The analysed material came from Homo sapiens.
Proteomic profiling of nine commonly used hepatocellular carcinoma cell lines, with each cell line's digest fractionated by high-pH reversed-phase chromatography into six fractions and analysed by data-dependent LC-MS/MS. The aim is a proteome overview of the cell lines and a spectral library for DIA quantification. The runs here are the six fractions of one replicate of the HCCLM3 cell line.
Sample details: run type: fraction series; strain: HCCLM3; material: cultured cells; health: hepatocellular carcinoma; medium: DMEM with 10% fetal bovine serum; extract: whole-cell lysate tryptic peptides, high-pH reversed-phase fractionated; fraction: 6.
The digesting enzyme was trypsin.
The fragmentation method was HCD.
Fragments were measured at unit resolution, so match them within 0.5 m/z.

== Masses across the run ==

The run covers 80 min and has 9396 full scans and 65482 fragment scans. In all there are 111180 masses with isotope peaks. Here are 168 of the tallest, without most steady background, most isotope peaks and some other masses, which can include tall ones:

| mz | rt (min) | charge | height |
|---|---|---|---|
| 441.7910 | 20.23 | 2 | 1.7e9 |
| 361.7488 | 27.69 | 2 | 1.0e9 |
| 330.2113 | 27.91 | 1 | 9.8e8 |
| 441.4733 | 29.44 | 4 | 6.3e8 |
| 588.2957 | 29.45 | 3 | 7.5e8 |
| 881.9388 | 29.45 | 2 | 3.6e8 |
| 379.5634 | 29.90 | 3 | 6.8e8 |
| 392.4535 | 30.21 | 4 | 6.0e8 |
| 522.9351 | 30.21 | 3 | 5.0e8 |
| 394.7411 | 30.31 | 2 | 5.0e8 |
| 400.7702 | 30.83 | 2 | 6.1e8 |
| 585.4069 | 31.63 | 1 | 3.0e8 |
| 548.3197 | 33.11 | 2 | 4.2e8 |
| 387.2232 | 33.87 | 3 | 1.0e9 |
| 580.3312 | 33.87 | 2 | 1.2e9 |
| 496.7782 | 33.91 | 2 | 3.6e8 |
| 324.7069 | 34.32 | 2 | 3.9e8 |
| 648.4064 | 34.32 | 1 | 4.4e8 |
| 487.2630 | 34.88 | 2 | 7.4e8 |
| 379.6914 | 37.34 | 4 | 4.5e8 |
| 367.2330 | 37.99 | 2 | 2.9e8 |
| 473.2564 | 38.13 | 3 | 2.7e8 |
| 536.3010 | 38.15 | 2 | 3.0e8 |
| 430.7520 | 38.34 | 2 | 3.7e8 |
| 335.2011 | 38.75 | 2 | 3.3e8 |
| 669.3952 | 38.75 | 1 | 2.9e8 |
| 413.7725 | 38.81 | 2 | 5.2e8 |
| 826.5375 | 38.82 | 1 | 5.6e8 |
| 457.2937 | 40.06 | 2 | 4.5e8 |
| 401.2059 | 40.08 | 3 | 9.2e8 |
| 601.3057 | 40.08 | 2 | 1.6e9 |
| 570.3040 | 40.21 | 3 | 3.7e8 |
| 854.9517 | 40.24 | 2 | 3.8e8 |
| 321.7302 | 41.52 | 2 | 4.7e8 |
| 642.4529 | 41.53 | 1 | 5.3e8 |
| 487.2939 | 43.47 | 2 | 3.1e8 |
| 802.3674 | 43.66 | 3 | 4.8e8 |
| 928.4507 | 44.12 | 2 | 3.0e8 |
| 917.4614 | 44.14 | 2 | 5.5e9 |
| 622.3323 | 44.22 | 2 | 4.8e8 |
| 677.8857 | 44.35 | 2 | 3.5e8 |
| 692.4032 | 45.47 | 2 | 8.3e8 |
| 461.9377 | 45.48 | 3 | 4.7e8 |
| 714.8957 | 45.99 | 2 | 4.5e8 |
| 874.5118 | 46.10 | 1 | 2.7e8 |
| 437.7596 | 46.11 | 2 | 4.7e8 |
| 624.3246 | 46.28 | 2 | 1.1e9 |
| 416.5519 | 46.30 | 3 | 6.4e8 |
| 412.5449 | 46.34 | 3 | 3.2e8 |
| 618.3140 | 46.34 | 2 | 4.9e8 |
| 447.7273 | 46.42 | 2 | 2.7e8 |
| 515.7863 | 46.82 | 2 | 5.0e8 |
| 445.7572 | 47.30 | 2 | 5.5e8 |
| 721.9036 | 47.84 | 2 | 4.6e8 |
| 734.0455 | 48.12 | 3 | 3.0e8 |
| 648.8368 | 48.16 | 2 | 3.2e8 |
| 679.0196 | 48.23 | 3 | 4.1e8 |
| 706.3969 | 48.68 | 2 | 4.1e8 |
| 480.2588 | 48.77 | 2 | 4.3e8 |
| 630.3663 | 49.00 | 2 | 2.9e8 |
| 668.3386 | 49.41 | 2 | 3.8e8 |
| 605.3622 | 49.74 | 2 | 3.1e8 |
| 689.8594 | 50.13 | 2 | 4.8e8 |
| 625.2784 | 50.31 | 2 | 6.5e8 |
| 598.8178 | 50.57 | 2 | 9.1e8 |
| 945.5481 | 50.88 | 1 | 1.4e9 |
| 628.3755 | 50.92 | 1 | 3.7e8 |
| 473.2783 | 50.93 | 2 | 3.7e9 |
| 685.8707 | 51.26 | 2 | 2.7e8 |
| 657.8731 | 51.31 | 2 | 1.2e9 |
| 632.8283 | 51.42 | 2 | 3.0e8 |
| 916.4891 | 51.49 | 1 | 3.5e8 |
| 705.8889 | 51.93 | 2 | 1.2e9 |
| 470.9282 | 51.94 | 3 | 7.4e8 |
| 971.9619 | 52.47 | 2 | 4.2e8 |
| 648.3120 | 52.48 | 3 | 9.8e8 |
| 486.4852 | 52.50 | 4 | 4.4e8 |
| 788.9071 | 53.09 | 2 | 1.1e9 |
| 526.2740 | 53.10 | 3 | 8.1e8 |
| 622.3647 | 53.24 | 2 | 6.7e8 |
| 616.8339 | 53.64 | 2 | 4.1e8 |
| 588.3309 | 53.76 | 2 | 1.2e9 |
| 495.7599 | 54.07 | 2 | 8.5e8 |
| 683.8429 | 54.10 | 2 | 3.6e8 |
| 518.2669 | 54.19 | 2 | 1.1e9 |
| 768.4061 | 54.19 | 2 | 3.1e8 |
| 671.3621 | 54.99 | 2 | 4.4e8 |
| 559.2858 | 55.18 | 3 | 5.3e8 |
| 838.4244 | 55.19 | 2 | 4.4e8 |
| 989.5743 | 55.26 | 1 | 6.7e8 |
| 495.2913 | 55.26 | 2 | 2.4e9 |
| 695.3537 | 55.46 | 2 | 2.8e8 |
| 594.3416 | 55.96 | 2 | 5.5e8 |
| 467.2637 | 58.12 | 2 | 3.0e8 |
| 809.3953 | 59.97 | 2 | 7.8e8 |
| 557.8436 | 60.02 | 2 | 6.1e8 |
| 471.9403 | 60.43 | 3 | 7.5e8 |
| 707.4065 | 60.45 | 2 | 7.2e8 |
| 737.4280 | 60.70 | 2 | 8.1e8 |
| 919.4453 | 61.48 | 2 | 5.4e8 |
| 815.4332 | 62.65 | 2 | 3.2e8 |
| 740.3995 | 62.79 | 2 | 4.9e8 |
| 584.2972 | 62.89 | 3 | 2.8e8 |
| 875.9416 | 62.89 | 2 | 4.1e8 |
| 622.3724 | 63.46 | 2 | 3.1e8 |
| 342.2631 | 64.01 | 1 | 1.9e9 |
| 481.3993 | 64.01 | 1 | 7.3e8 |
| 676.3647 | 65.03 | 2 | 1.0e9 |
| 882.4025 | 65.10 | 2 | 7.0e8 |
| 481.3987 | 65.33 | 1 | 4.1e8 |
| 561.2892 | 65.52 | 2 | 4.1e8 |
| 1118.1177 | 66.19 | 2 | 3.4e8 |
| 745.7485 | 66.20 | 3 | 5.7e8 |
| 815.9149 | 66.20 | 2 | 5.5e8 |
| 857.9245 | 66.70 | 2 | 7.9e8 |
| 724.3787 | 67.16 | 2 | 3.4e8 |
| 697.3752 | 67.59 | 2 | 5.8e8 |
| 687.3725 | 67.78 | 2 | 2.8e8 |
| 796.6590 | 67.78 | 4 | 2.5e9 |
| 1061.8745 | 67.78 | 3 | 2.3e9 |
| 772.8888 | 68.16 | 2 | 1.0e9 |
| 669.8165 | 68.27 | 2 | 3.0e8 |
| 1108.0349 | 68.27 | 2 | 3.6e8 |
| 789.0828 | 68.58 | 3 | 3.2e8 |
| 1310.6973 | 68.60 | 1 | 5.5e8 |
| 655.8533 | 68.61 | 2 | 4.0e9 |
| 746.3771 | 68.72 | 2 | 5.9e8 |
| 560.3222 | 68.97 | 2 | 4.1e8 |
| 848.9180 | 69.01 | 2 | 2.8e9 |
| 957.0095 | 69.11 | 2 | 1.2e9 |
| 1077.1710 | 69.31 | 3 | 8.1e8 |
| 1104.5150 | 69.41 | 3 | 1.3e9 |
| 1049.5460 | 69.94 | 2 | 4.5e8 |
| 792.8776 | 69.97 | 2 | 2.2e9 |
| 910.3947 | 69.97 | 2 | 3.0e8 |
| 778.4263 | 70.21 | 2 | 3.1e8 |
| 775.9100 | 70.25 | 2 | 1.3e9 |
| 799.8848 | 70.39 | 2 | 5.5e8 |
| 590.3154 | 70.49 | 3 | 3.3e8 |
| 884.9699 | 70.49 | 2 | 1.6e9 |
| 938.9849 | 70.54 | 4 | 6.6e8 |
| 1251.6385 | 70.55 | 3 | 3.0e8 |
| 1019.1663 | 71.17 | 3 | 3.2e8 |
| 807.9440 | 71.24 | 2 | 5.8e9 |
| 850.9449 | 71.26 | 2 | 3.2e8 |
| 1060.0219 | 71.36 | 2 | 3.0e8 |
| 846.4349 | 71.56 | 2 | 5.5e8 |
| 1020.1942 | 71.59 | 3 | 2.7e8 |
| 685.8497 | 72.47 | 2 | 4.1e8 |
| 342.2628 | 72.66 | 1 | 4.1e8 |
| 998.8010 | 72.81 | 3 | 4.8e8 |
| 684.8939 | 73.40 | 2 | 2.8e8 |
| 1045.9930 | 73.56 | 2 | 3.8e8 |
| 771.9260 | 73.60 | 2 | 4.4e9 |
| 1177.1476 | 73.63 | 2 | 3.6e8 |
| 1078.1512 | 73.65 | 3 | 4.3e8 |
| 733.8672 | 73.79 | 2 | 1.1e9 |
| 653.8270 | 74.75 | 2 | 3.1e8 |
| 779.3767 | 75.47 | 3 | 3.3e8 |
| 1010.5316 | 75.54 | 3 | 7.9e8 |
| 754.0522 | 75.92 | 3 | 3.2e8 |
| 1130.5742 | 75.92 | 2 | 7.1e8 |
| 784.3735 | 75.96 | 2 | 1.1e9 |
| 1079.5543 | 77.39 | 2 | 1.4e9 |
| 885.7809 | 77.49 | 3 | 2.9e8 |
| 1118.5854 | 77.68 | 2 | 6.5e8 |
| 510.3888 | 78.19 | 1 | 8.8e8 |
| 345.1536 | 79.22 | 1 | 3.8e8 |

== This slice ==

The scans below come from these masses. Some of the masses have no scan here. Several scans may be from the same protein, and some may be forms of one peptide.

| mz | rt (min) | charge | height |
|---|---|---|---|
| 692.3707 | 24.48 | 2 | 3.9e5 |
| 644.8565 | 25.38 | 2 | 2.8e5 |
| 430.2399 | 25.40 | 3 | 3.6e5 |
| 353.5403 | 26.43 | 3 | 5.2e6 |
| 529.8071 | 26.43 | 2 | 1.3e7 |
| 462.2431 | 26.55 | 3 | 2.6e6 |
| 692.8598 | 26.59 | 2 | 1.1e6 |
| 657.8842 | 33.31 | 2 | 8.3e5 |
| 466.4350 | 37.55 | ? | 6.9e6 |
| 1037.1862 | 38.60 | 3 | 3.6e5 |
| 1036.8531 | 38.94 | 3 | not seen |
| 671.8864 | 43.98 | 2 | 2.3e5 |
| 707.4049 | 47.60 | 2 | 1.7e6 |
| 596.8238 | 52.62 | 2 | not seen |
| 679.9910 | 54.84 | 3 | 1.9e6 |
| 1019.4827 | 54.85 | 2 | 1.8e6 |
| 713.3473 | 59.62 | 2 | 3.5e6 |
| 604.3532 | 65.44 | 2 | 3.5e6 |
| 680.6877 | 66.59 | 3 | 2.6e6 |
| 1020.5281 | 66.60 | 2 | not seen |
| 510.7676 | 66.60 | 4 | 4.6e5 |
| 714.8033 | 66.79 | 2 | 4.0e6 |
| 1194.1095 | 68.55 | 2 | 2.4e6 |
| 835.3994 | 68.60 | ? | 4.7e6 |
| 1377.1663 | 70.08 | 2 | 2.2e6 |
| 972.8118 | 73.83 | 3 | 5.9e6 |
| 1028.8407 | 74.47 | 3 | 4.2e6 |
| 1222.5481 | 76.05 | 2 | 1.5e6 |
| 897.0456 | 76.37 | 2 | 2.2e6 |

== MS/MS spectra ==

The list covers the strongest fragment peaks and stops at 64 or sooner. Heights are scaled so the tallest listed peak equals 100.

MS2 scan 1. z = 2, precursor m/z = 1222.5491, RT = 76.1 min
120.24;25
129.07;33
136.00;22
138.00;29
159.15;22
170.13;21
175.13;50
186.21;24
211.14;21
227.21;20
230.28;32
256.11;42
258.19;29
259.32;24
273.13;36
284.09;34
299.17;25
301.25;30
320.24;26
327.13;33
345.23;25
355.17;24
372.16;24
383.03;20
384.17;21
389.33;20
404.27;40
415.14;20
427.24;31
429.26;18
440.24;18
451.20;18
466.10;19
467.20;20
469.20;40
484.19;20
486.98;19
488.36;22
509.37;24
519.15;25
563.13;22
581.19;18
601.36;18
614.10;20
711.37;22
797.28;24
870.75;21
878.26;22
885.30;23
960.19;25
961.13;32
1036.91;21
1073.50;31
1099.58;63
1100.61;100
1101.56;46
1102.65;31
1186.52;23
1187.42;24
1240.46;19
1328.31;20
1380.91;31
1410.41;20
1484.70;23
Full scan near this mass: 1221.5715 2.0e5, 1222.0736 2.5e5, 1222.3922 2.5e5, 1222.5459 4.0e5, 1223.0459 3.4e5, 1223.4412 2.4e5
Ion assignments:
  175.13 y1 +R
  404.27 y3 +QT
  519.15 y4 +D
  797.28 y6 +YD
  960.19 y7 +Y
  1073.50 y8 +I
  1186.52 y9 +L
  1380.91 y11 +GH
  301.25 b2 +NW
  563.13 b4 +FD
  1484.70 b12
  258.19 y2-H2O
  284.09 b2-NH3
  1240.46 b10-H2O
  273.13 a2
  120.24 Imm-F
  136.00 Imm-Y
  159.15 Imm-W
Matches:
1) NWFDLWSDGHLIYYDDQTR, 99%
From: Pleckstrin homology domain-containing family B member 2 (PLEKHB2, Q96CS7)

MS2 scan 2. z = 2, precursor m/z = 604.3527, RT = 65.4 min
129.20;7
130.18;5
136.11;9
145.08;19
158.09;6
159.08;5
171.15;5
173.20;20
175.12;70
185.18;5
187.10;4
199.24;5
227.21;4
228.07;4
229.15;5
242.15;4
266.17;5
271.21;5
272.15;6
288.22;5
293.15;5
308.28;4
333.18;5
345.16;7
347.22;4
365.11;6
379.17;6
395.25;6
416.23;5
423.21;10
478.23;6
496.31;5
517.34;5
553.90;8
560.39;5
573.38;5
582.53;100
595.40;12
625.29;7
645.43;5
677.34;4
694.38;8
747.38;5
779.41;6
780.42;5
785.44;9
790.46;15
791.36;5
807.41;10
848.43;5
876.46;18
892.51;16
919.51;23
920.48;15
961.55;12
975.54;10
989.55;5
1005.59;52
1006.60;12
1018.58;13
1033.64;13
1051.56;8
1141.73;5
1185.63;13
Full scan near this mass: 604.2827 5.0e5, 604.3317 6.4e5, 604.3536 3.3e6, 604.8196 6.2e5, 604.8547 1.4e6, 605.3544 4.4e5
Ion assignments:
  175.12 y1 +R
  288.22 y2 +L
  785.44 y7
  553.90 y10++ +AVE(na)
  173.20 b2 +TA
  272.15 b3 +V
  423.21 b4 +E(na)
  694.38 b7 +TAV
  807.41 b8 +L
  1033.64 b10 +LL
  158.09 y1-NH3
  271.21 y2-NH3
  919.51 y8-NH3
  1018.58 y9-NH3
  790.46 b8-NH3
  145.08 a2
  395.25 a4
  779.41 a8
  892.51 a9
  1005.59 a10
  791.36 b8-NH3 13C
Matches:
1) TAVETAVLLLR + a sodium ion in place of a proton (+21.982 Da) (site open), 90%
From: T-complex protein 1 subunit gamma (CCT3, P49368)

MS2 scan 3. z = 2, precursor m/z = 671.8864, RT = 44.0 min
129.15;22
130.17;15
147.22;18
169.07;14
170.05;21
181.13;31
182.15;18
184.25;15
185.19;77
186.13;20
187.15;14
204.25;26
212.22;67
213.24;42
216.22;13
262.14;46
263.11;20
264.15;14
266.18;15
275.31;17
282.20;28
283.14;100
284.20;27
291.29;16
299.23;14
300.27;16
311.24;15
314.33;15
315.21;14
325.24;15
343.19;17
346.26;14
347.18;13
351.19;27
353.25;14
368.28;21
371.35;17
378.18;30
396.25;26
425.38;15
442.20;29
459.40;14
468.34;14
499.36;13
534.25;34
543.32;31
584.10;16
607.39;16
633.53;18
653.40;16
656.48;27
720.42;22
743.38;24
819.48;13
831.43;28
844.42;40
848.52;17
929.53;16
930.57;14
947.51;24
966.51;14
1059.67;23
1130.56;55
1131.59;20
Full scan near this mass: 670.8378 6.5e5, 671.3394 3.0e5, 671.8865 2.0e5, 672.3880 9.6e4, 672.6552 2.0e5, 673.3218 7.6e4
Ion assignments:
  442.20 y4
  543.32 y5 +T
  656.48 y6 +L
  743.38 y7 +S
  844.42 y8 +T
  1059.67 y10 +SQ
  1130.56 y11 +A
  371.35 b4
  499.36 b5 +Q
  266.18 b3-H2O
  353.25 b4-H2O
  185.19 a2
  343.19 a4
  1131.59 y11 13C
Matches:
1) VLASQTSLTPLGR, 99%
From: Syntaxin-binding protein 4 (STXBP4, Q6ZWJ1)

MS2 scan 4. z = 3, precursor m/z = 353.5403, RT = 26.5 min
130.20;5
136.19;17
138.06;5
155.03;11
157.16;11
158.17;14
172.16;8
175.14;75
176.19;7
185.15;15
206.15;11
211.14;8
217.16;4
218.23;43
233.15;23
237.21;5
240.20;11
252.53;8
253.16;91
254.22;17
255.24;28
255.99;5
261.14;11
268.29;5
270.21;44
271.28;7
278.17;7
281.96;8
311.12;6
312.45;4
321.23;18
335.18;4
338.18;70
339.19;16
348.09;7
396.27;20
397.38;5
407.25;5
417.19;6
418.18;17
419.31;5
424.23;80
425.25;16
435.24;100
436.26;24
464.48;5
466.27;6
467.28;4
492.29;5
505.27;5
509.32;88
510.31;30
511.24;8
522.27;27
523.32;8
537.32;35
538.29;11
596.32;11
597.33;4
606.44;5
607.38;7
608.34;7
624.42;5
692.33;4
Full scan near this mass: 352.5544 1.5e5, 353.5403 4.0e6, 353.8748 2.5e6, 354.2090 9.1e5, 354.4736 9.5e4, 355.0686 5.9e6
Ion assignments:
  175.14 y1 +R
  338.18 y2 +Y
  435.24 y3 +P
  218.23 y3++
  522.27 y4 +S
  692.33 y6 +GL
  270.21 b2 +IR
  424.23 b4 +PG
  537.32 b5 +L
  624.42 b6 +S
  157.16 y1-H2O
  417.19 y3-H2O
  418.18 y3-NH3
  505.27 y4-NH3
  407.25 b4-NH3
  607.38 b6-NH3
  419.31 y3-NH3 13C
  425.25 b4 13C
  436.26 y3 13C
  523.32 y4 13C
  538.29 b5 13C
Matches:
1) IRPGLSPYR, 99%
From: Neutral alpha-glucosidase AB (GANAB, Q14697)

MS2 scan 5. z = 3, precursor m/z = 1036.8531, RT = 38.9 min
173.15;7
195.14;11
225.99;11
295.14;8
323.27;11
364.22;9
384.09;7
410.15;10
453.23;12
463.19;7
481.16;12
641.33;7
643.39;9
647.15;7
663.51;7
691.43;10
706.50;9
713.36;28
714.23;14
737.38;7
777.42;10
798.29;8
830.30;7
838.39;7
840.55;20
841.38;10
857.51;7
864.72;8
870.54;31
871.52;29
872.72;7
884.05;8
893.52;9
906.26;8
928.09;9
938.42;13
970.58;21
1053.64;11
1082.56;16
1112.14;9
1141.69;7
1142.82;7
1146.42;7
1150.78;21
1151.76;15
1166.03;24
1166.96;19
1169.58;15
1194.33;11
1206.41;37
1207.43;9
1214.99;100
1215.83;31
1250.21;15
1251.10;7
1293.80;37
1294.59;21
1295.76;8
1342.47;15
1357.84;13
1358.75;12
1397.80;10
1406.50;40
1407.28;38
Ion assignments:
  364.22 y3 +C(cam)GK
  384.09 y6++ +C(cam)NE
  830.30 y14++
  1053.64 y18++
  1166.03 y21++ +PAG
  1214.99 y22++ +P
  1250.21 y23++ +A
  1293.80 y24++ +S
  1357.84 y25++ +Q
  1406.50 y26++ +P
  663.51 b7-H2O
  857.51 b9-H2O
  173.15 a2
  1169.58 a13
Matches:
1) LSPPQSAPPAGPPPRPRPPAPYIC(cam)NEC(cam)GK, 90%
From: Zinc finger protein 787 (ZNF787, Q6DD87)

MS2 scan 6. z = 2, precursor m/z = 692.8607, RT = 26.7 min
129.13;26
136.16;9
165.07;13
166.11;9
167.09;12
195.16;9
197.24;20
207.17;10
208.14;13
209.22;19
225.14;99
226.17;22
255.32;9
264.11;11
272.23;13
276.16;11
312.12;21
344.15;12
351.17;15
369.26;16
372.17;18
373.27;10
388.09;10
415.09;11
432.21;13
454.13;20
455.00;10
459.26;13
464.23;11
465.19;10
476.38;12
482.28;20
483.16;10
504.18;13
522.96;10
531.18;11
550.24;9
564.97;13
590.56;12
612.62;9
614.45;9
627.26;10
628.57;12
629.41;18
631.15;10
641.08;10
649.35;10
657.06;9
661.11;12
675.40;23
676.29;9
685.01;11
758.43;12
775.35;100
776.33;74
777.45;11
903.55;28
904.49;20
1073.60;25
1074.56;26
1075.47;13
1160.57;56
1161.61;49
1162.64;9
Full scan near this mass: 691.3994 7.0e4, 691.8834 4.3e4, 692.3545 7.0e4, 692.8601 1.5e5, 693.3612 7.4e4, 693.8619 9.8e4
Ion assignments:
  272.23 y2 +PR
  432.21 y3 +C(cam)
  531.18 y4 +V
  775.35 y6 +PF
  903.55 y7 +K
  1073.60 y9 +GL
  1160.57 y10 +S
  649.35 y11++ +H
  225.14 b2 +SH
  312.12 b3 +S
  369.26 b4 +G
  482.28 b5 +L
  207.17 b2-H2O
  351.17 b4-H2O
  464.23 b5-H2O
  904.49 y7 13C
  1161.61 y10 13C
Matches:
1) SHSGLKPFVC(cam)PR, 99%
From: Zinc finger protein 787 (ZNF787, Q6DD87)

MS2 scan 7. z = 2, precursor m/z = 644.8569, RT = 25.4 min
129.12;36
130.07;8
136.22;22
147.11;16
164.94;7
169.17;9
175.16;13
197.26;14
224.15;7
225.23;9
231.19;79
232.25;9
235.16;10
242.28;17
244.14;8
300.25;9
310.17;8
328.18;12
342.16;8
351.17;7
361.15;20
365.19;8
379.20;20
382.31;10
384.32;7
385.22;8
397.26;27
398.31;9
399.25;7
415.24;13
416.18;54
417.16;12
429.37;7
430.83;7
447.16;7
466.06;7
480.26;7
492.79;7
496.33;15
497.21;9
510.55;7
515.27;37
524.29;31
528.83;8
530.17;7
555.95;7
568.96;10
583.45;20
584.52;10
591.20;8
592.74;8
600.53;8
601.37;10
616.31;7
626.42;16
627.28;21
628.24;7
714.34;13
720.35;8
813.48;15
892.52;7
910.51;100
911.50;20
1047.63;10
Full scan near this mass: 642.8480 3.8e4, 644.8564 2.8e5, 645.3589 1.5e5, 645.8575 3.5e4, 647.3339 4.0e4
Ion assignments:
  147.11 y1 +K
  310.17 y2 +Y
  397.26 y3 +S
  496.33 y4 +V
  583.45 y5 +S
  714.34 y6 +M
  813.48 y7 +V
  910.51 y8 +P
  1047.63 y9 +H
  524.29 y9++
  242.28 b2 +LK
  129.12 y1-H2O
  515.27 y9-H2O++
  224.15 b2-H2O
  225.23 b2-NH3
  351.17 a3
  379.20 b3 or y3-H2O
  136.22 Imm-Y
  398.31 y3 13C
  584.52 y5 13C
  911.50 y8 13C
Matches:
1) LKHPVMSVSYK, 99%
From: Proton-activated chloride channel (PACC1, Q9H813)

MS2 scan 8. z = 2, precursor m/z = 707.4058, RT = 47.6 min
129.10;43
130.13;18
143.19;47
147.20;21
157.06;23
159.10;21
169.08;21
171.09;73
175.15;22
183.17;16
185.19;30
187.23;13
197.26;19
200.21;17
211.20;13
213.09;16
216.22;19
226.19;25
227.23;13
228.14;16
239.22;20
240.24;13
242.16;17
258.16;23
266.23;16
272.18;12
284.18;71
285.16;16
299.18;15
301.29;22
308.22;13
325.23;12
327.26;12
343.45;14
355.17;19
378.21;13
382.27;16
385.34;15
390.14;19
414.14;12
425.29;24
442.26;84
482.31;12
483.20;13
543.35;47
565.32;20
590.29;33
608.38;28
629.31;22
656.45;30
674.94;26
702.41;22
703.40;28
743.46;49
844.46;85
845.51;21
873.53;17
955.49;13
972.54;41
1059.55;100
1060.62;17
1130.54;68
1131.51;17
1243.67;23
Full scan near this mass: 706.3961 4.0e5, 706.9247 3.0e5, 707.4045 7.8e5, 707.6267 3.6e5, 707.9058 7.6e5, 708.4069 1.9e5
Relative to scan 3, the neutral mass is about 71.04 Da heavier. Recurring here: that scan's y5, y6, y7, y8, y10 and y11.
Ion assignments:
  175.15 y1 +R
  543.35 y5
  656.45 y6 +L
  743.46 y7 +S
  844.46 y8 +T
  972.54 y9 +Q
  1059.55 y10 +S
  1130.54 y11 +A
  1243.67 y12 +L
  171.09 b2 +AV
  284.18 b3 +L
  355.17 b4 +A
  157.06 y1-H2O
  266.23 b3-H2O
  143.19 a2
  327.26 a4 or y3-H2O
  442.26 y4 or b5
  955.49 b10-NH3 or y9-NH3
  845.51 y8 13C
  1060.62 y10 13C
  1131.51 y11 13C
Matches:
1) AVLASQTSLTPLGR, 99%
From: Syntaxin-binding protein 4 (STXBP4, Q6ZWJ1)

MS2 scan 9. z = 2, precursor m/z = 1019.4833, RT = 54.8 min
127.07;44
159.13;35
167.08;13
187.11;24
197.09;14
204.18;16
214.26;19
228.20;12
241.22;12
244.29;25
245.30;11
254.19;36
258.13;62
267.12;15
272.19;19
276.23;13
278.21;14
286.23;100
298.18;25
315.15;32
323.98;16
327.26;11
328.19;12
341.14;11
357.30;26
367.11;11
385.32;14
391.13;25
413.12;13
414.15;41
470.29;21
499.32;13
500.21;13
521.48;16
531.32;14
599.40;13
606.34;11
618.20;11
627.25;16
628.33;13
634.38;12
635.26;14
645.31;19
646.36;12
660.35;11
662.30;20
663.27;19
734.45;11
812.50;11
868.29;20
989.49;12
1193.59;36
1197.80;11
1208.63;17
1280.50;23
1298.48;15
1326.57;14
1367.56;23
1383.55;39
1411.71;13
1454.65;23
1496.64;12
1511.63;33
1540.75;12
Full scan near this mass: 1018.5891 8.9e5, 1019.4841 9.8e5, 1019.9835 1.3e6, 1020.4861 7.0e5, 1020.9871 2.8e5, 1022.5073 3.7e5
Ion assignments:
  276.23 y2 +EK
  413.12 y3 +H
  470.29 y4 +G
  734.45 y6 +LE(na)
  1193.59 y10
  1280.50 y11 +S
  1367.56 y12 +S
  1454.65 y13 +S
  1511.63 y14 +G
  286.23 b2 +VW
  414.15 b3 +Q
  258.13 a2
  499.32 a4
  1540.75 a14
  159.13 Imm-W
Matches:
1) VWQLGSSSPNFTLEGHEK and a sodium ion in place of a proton (+21.982 Da), position not fixed by the fragments, 90%
From: Coatomer subunit beta' (COPB2, P35606)

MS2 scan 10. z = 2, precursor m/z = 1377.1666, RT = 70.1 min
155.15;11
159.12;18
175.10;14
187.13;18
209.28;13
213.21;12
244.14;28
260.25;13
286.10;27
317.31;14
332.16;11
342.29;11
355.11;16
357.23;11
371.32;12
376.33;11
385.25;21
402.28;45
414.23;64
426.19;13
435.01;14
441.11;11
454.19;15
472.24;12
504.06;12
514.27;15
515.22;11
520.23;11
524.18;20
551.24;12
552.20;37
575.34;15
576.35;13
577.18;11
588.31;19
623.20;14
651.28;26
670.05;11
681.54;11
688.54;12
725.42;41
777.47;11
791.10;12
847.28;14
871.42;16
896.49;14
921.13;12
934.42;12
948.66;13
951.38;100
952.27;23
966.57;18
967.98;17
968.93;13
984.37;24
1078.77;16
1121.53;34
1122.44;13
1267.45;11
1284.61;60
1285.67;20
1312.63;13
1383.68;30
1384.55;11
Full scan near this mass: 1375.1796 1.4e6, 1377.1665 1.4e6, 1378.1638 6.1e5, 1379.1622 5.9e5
Ion assignments:
  175.10 y1 +R
  402.28 y3 +NL
  588.31 y5 +AD
  725.42 y6 +H
  951.38 y8 +PE
  1121.53 y10 +GI
  1284.61 y11 +Y
  1383.68 y12 +V
  967.98 y17++
  187.13 b2 +SV
  244.14 b3 +G
  357.23 b4 +L
  472.24 b5 +D
  385.25 y3-NH3
  934.42 y8-NH3
  454.19 b5-H2O
  159.12 a2
  952.27 y8 13C
  1122.44 y10 13C
  1285.67 y11 13C
  1384.55 y12 13C
Matches:
1) SVGLDFSLPGMEHVYGIPEHADNLR, 99%
From: Neutral alpha-glucosidase AB (GANAB, Q14697)

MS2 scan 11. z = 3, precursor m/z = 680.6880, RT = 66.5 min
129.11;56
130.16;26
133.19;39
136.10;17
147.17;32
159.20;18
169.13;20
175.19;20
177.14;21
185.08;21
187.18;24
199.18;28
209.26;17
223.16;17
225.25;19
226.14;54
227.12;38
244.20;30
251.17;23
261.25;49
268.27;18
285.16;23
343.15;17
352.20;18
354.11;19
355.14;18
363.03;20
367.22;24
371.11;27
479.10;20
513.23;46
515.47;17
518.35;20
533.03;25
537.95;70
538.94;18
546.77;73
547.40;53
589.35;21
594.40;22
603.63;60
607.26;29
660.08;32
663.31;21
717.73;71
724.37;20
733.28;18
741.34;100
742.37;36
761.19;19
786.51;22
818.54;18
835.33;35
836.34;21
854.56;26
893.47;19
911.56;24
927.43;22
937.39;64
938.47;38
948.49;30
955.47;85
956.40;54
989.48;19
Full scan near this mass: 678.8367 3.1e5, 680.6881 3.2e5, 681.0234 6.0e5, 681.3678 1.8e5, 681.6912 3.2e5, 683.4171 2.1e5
Ion assignments:
  147.17 y1 +K
  261.25 y2 +N
  607.26 y5 +SC(cam)V
  835.33 y7 +ID
  948.49 y8 +L
  285.16 b2 +QR
  513.23 b4 +LD
  741.34 b6 +ID
  371.11 b6++
  854.56 b7 +L
  955.47 b8 +T
  546.77 b9++ +H
  603.63 b10++ +L
  660.08 b11++ +I
  717.73 b12++ +D
  761.19 b13++ +S
  129.11 y1-H2O
  343.15 y3-NH3
  724.37 b6-NH3
  537.95 b9-H2O++
  742.37 b6 13C
  836.34 y7 13C
  956.40 b8 13C
Matches:
1) QRLDIDLTHLIDSC(cam)VNK, 99%
From: Protein diaphanous homolog 2 (DIAPH2, O60879)

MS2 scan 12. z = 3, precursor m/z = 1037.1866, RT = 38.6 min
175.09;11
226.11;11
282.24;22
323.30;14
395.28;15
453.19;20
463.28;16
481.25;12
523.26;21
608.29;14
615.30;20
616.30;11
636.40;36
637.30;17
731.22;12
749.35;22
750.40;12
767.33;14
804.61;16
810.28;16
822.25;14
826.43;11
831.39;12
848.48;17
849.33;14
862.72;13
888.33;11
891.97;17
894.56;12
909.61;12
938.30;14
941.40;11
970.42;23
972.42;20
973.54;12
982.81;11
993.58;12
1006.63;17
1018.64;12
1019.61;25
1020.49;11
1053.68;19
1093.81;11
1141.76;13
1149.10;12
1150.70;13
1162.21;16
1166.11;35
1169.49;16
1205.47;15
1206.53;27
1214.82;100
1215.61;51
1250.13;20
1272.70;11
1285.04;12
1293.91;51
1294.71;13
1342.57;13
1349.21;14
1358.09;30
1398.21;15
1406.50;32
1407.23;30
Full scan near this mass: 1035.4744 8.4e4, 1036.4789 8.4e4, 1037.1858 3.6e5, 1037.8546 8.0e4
Ion assignments:
  767.33 y6
  1053.68 y18++
  1166.11 y21++ +PAG
  1214.82 y22++ +P
  810.28 y22+++
  1250.13 y23++ +A
  1293.91 y24++ +S
  1358.09 y25++ +Q
  1406.50 y26++ +P
  970.42 y27+++ +P
  395.28 b4
  523.26 b5 +Q
  749.35 y6-H2O
  891.97 b18-H2O++
  750.40 y6-H2O 13C
Matches:
1) LSPPQSAPPAGPPPRPRPPAPYIC(cam)NEC(cam)GK selected as M+1, 85%
From: Zinc finger protein 787 (ZNF787, Q6DD87)

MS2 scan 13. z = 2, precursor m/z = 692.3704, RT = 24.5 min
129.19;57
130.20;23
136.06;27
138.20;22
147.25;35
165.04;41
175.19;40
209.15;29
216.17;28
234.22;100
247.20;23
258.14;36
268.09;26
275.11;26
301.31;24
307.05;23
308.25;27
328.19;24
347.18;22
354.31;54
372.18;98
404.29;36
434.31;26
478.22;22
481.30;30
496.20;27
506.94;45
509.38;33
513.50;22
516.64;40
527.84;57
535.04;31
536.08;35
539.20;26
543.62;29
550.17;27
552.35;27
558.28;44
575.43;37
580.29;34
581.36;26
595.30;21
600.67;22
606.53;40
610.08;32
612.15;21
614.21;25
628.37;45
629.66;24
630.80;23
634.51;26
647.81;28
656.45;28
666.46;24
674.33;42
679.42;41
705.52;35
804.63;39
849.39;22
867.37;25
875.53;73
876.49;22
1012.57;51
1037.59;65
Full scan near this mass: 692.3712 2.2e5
Ion assignments:
  147.25 y1 +K
  234.22 y2 +S
  347.18 y3 +I
  404.29 y4 +G
  705.52 y7 +STL
  804.63 y8 +V
  875.53 y9 +A
  1012.57 y10 +H
  506.94 y10++
  575.43 y11++ +H
  372.18 b3 +YAH
  509.38 b4 +H
  580.29 b5 +A
  679.42 b6 +V
  867.37 b8 +ST
  434.31 b8++
  1037.59 b10 +LG
  129.19 y1-H2O
  216.17 y2-H2O
  354.31 b3-H2O
  849.39 b8-H2O
  481.30 a4
  552.35 a5
  876.49 y9 13C
Matches:
1) YAHHAVSTLGISK, 99%
From: Inactive hydroxysteroid dehydrogenase-like protein 1 (HSDL1, Q3SXM5)

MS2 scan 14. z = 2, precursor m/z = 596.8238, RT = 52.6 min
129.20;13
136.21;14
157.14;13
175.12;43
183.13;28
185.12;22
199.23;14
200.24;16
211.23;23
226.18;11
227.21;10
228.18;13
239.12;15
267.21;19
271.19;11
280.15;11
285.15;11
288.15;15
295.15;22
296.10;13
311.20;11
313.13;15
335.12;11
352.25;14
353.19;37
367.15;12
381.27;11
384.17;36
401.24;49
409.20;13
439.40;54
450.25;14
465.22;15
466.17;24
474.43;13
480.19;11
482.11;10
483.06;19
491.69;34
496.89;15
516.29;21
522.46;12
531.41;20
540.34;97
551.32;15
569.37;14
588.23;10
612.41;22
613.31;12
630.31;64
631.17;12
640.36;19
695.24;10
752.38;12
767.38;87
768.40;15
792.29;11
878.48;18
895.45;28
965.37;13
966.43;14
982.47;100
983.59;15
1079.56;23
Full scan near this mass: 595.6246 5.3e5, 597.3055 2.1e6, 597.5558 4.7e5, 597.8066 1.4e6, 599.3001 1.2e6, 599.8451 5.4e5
Ion assignments:
  175.12 y1 +R
  288.15 y2 +I
  401.24 y3 +I
  516.29 y4 +D
  630.31 y5 +N
  767.38 y6 +H
  384.17 y6++
  895.45 y7 +Q
  982.47 y8 +S
  491.69 y8++
  1079.56 y9 +P
  540.34 y9++
  211.23 b2 +LP
  792.29 b7
  157.14 y1-H2O
  271.19 y2-NH3
  439.40 y7-H2O++
  280.15 b3-H2O
  409.20 b4-NH3
  183.13 a2
  631.17 y5 13C
  768.40 y6 13C
  983.59 y8 13C
Matches:
1) LPSQHNDIIR, 99%
From: Neutral alpha-glucosidase AB (GANAB, Q14697)

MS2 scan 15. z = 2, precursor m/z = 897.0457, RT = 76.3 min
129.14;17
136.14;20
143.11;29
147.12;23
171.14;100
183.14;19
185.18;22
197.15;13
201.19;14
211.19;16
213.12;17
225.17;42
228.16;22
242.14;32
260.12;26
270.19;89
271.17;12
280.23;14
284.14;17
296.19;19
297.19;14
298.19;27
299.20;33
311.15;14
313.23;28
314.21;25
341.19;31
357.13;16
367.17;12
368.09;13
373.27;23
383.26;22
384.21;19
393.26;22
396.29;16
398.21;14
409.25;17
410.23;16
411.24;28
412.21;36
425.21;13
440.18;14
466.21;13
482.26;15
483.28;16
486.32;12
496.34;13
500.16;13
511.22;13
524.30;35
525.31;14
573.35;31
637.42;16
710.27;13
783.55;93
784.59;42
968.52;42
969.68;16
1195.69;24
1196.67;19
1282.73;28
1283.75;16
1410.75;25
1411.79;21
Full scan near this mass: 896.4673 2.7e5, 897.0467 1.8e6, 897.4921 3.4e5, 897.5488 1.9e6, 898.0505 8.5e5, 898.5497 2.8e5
Ion assignments:
  147.12 y1 +K
  260.12 y2 +L
  373.27 y3 +L
  486.32 y4 +L
  573.35 y5 +S
  783.55 y7 +PL
  968.52 y9 +GQ
  1195.69 y12 +GGI
  1282.73 y13 +S
  1410.75 y15 +GA
  171.14 b2 +VA
  270.19 b3 +V
  383.26 b4 +L
  440.18 b5 +G
  511.22 b6 +A
  129.14 y1-H2O
  637.42 b8-H2O
  143.11 a2
  242.14 a3
  412.21 a5
  483.28 a6
  784.59 y7 13C
  969.68 y9 13C
  1196.67 y12 13C
  1283.75 y13 13C
  1411.79 y15 13C
Matches:
1) VAVLGASGGIGQPLSLLLK, 99%
From: Malate dehydrogenase, mitochondrial (MDH2, P40926)

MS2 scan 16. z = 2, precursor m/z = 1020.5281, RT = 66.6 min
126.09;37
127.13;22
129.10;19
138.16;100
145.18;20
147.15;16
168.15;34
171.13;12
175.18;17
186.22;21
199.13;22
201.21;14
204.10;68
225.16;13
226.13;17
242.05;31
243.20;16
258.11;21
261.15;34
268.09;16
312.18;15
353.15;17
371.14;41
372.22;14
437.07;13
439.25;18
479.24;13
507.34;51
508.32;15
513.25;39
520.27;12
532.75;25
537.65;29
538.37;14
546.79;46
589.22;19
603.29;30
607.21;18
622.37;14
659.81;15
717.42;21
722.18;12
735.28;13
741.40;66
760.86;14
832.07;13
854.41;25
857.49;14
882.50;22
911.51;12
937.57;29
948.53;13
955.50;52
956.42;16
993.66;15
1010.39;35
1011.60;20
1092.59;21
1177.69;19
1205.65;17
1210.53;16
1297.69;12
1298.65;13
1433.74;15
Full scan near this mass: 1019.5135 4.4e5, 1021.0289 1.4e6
Same neutral mass as scan 11, at another charge and at about the same time. Shared peaks include that scan's b9++, b10++, b12++, b13++, y1, y2, y5 and y8.
Ion assignments:
  147.15 y1 +K
  261.15 y2 +N
  520.27 y4 +C(cam)V
  607.21 y5 +S
  722.18 y6 +D
  948.53 y8 +LI
  513.25 b4
  741.40 b6 +ID
  854.41 b7 +L
  955.50 b8 +T
  1092.59 b9 +H
  546.79 b9++
  1205.65 b10 +L
  603.29 b10++
  1433.74 b12 +ID
  717.42 b12++
  760.86 b13++ +S
  129.10 y1-H2O
  589.22 y5-H2O
  268.09 b2-NH3
  937.57 b8-H2O
  1177.69 a10
  956.42 b8 13C
Matches:
1) QRLDIDLTHLIDSC(cam)VNK, 95%
From: Protein diaphanous homolog 2 (DIAPH2, O60879)

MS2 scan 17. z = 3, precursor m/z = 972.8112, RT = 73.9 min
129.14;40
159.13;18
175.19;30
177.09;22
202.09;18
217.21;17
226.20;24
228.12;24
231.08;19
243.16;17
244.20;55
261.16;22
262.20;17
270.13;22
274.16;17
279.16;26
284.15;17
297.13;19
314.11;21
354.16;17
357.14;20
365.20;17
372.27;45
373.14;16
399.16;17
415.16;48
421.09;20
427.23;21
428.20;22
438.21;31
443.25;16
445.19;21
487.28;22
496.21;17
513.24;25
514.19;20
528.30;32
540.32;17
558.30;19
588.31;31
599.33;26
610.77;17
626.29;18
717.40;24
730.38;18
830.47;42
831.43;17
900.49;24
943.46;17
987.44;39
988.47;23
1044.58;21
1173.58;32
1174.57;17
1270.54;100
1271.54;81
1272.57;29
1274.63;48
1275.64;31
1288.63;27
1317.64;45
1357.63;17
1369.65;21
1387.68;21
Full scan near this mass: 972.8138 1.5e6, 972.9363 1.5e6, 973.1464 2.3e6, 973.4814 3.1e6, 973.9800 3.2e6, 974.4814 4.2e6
Ion assignments:
  244.20 y2 +PK
  372.27 y3 +K
  487.28 y4 +D
  588.31 y5 +T
  717.40 y6 +E
  830.47 y7 +I
  943.46 y8 +I
  1044.58 y9 +T
  1173.58 y10 +E
  1274.63 y11 +T
  1387.68 y12 +I
  987.44 b22++
  129.14 y1-H2O
  226.20 y2-H2O
  354.16 y3-H2O
  177.09 a2
  438.21 a5
  373.14 y3 13C
  831.43 y7 13C
  1174.57 y10 13C
  1275.64 y11 13C
Matches:
1) GFGGFGSSAVSGGSTAAMITETIIETDKPK, 90%
From: Coatomer subunit delta (ARCN1, P48444)

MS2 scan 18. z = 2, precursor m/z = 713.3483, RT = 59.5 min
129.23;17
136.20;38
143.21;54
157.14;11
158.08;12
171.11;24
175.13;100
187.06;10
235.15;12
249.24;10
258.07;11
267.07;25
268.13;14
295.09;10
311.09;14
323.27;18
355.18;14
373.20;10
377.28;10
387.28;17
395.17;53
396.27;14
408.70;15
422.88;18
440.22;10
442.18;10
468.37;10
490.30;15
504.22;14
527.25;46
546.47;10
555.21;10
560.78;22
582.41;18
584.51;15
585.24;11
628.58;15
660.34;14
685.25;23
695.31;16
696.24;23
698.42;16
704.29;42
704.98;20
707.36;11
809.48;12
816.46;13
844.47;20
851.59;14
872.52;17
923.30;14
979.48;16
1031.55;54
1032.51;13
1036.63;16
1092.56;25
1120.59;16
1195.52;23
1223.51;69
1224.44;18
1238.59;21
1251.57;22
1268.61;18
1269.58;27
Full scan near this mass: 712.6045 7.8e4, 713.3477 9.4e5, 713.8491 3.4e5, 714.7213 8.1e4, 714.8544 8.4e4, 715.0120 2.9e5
Ion assignments:
  175.13 y1 +R
  582.41 y4 +YLM
  1031.55 y8
  628.58 y10++ +SD(na)
  171.11 b2 +GI
  258.07 b3 +S
  395.17 b4 +D(na)
  707.36 b7 +LAQ
  844.47 b8 +H
  422.88 b8++
  1120.59 b10 +YL
  1251.57 b11 +M
  157.14 y1-H2O
  158.08 y1-NH3
  1238.59 y10-NH3
  490.30 b5-H2O
  143.21 a2
  979.48 a9
  1092.56 a10
  704.29 precursor-H2O++
  136.20 Imm-Y
  396.27 b4 13C
  1032.51 y8 13C
Matches:
1) GISDLAQHYLMR with a sodium ion in place of a proton (+21.982 Da) (unlocalised), 90%
From: T-complex protein 1 subunit gamma (CCT3, P49368)

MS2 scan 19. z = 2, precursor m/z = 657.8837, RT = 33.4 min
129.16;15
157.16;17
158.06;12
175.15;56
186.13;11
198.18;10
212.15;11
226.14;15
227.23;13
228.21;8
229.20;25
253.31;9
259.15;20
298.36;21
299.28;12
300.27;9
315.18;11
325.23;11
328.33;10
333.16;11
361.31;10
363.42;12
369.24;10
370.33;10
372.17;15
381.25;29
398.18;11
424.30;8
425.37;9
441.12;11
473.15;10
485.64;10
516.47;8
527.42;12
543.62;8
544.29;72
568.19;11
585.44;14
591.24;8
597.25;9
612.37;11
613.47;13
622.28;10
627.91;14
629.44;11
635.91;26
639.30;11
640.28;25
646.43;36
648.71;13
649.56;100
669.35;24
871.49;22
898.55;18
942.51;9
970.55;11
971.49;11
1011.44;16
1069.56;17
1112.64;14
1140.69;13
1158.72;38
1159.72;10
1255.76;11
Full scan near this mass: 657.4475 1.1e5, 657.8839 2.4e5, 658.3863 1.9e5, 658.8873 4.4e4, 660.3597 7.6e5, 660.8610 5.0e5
Ion assignments:
  175.15 y1 +R
  669.35 y6
  898.55 y8 +TQ
  1158.72 y10 +FL
  646.43 b5
  871.49 b7 +PQ
  970.55 b8 +V
  1069.56 b9 +V
  1140.69 b10 +A
  157.16 y1-H2O
  229.20 y2-NH3
  629.44 b5-NH3
  129.16 a1
  1112.64 a10
  1159.72 y10 13C
Matches:
1) RFLTQPQVVAR, 99%
From: Synaptogyrin-2 (SYNGR2, O43760)

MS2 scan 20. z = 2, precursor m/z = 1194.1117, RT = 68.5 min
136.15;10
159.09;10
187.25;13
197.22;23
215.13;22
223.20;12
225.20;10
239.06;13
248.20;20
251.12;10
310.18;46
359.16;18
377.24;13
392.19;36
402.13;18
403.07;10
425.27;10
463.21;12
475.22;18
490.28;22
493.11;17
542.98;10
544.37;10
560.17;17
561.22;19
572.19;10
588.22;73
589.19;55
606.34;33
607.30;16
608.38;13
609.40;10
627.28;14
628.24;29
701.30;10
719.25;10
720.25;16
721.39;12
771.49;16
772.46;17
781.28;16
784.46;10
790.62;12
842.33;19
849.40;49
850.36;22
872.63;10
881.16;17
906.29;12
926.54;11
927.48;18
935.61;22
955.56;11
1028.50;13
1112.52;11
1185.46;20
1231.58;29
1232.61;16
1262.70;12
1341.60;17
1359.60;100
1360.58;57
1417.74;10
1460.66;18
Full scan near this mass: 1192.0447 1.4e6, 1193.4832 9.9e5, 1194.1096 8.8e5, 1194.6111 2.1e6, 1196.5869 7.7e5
Ion assignments:
  248.20 y2 +TK
  377.24 y3 +E
  490.28 y4 +I
  627.28 y5 +H
  1262.70 y12
  1359.60 y13 +P
  1460.66 y14 +T
  215.13 b2 +LT
  606.34 b5 +LYD
  719.25 b6 +I
  927.48 b8 +AH
  1028.50 b9 +T
  881.16 b17++
  359.16 y3-H2O
  197.22 b2-H2O
  310.18 b3-H2O
  588.22 b5-H2O
  701.30 b6-H2O
  772.46 b7-H2O
  187.25 a2
  463.21 a4
  136.15 Imm-Y
  607.30 b5 13C
  1360.58 y13 13C
Matches:
1) LTLYDIAHTPGVAADLSHIETK with a sodium ion in place of a proton (+21.982 Da) (unlocalised), 90%
From: Malate dehydrogenase, mitochondrial (MDH2, P40926)

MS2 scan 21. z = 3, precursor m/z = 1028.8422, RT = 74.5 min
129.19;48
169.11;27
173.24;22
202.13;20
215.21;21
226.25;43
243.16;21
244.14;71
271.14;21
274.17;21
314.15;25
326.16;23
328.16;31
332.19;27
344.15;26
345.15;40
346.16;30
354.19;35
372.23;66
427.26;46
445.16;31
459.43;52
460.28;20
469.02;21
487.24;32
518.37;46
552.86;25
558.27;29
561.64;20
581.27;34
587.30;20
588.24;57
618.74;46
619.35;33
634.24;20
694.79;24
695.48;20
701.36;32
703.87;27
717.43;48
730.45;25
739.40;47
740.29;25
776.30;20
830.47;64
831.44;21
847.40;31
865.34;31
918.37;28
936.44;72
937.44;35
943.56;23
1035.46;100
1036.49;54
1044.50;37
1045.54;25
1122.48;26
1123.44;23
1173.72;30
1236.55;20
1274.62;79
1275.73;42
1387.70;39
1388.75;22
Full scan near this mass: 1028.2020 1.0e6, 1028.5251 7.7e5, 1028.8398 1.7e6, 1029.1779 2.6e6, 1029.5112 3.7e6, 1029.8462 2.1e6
Against scan 17, the neutral mass is about 168.09 Da heavier. The peaks in common include that scan's y5, y6, y7, y8, y9, y10, y11 and y12.
Ion assignments:
  244.14 y2 +PK
  372.23 y3 +K
  588.24 y5 +TD
  717.43 y6 +E
  830.47 y7 +I
  943.56 y8 +I
  1044.50 y9 +T
  1173.72 y10 +E
  587.30 y10++
  1274.62 y11 +T
  1387.70 y12 +I
  169.11 b2 +AP
  634.24 b7
  865.34 b10 +GSS
  936.44 b11 +A
  1035.46 b12 +V
  1122.48 b13 +S
  1236.55 b15 +GG
  354.19 y3-H2O
  847.40 b10-H2O
  918.37 b11-H2O
  703.87 b17-H2O++
  739.40 b18-H2O++
  487.24 y4 or b6
  831.44 y7 13C
  937.44 b11 13C
  1036.49 b12 13C
  1045.54 y9 13C
  1123.44 b13 13C
  1275.73 y11 13C
  1388.75 y12 13C
Matches:
1) APGFGGFGSSAVSGGSTAAMITETIIETDKPK, 98%
From: Coatomer subunit delta (ARCN1, P48444)

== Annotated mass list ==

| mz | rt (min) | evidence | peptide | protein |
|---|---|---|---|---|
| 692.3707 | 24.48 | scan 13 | YAHHAVSTLGISK | HSDL1 |
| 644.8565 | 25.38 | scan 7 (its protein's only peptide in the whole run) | LKHPVMSVSYK | PACC1 (rests on one peptide) |
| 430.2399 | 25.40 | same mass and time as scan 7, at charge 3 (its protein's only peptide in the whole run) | LKHPVMSVSYK | PACC1 (rests on one peptide) |
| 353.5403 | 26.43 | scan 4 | IRPGLSPYR | GANAB |
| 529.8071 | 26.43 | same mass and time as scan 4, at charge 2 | IRPGLSPYR | GANAB |
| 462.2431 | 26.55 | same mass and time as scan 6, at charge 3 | SHSGLKPFVC(cam)PR | ZNF787 |
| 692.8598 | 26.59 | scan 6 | SHSGLKPFVC(cam)PR | ZNF787 |
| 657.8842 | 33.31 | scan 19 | RFLTQPQVVAR | SYNGR2 |
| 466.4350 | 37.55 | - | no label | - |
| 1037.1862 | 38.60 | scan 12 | LSPPQSAPPAGPPPRPRPPAPYIC(cam)NEC(cam)GK selected as M+1 | ZNF787 |
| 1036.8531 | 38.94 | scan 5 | LSPPQSAPPAGPPPRPRPPAPYIC(cam)NEC(cam)GK | ZNF787 |
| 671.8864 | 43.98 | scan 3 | VLASQTSLTPLGR | STXBP4 |
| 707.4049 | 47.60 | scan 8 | AVLASQTSLTPLGR | STXBP4 |
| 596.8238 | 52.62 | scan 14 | LPSQHNDIIR | GANAB |
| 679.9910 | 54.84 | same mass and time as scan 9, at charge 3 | VWQLGSSSPNFTLEGHEK + a sodium ion in place of a proton (+21.982 Da) (site open) | COPB2 |
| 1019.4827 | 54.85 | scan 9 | VWQLGSSSPNFTLEGHEK with a sodium ion in place of a proton (+21.982 Da) (unlocalised) | COPB2 |
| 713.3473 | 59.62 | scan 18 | GISDLAQHYLMR and a sodium ion in place of a proton (+21.982 Da), position not fixed by the fragments | CCT3 |
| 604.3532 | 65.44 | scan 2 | TAVETAVLLLR and a sodium ion in place of a proton (+21.982 Da), position not fixed by the fragments | CCT3 |
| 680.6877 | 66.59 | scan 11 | QRLDIDLTHLIDSC(cam)VNK | DIAPH2 |
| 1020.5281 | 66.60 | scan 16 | QRLDIDLTHLIDSC(cam)VNK | DIAPH2 |
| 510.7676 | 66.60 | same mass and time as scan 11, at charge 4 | QRLDIDLTHLIDSC(cam)VNK | DIAPH2 |
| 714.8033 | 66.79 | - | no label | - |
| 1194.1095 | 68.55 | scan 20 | LTLYDIAHTPGVAADLSHIETK plus a sodium ion in place of a proton (+21.982 Da), site not determined | MDH2 |
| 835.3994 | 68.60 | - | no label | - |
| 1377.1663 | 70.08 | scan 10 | SVGLDFSLPGMEHVYGIPEHADNLR | GANAB |
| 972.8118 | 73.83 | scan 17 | GFGGFGSSAVSGGSTAAMITETIIETDKPK | ARCN1 |
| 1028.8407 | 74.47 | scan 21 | APGFGGFGSSAVSGGSTAAMITETIIETDKPK | ARCN1 |
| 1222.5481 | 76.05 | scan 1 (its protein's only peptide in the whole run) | NWFDLWSDGHLIYYDDQTR | PLEKHB2 (rests on one peptide) |
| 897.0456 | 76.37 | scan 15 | VAVLGASGGIGQPLSLLLK | MDH2 |

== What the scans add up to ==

- Scans 2 and 18: 2 peptides of T-complex protein 1 subunit gamma (CCT3, P49368). These scans cover residues 295-306 and 508-518 of its 545 residues.
- Scans 3 and 8: 2 peptides of Syntaxin-binding protein 4 (STXBP4, Q6ZWJ1). These scans cover residues 456-469 of its 553 residues.
- Scans 4, 10 and 14: 3 peptides of Neutral alpha-glucosidase AB (GANAB, Q14697). These scans cover residues 53-61, 243-267 and 689-698 of its 944 residues.
- Scans 5, 6 and 12: 2 peptides of Zinc finger protein 787 (ZNF787, Q6DD87). These scans cover residues 45-73 and 171-182 of its 382 residues.
- Scans 15 and 20: 2 peptides of Malate dehydrogenase, mitochondrial (MDH2, P40926). These scans cover residues 27-45 and 53-74 of its 338 residues.
- Scans 17 and 21: 2 peptides of Coatomer subunit delta (ARCN1, P48444). These scans cover residues 180-211 of its 511 residues.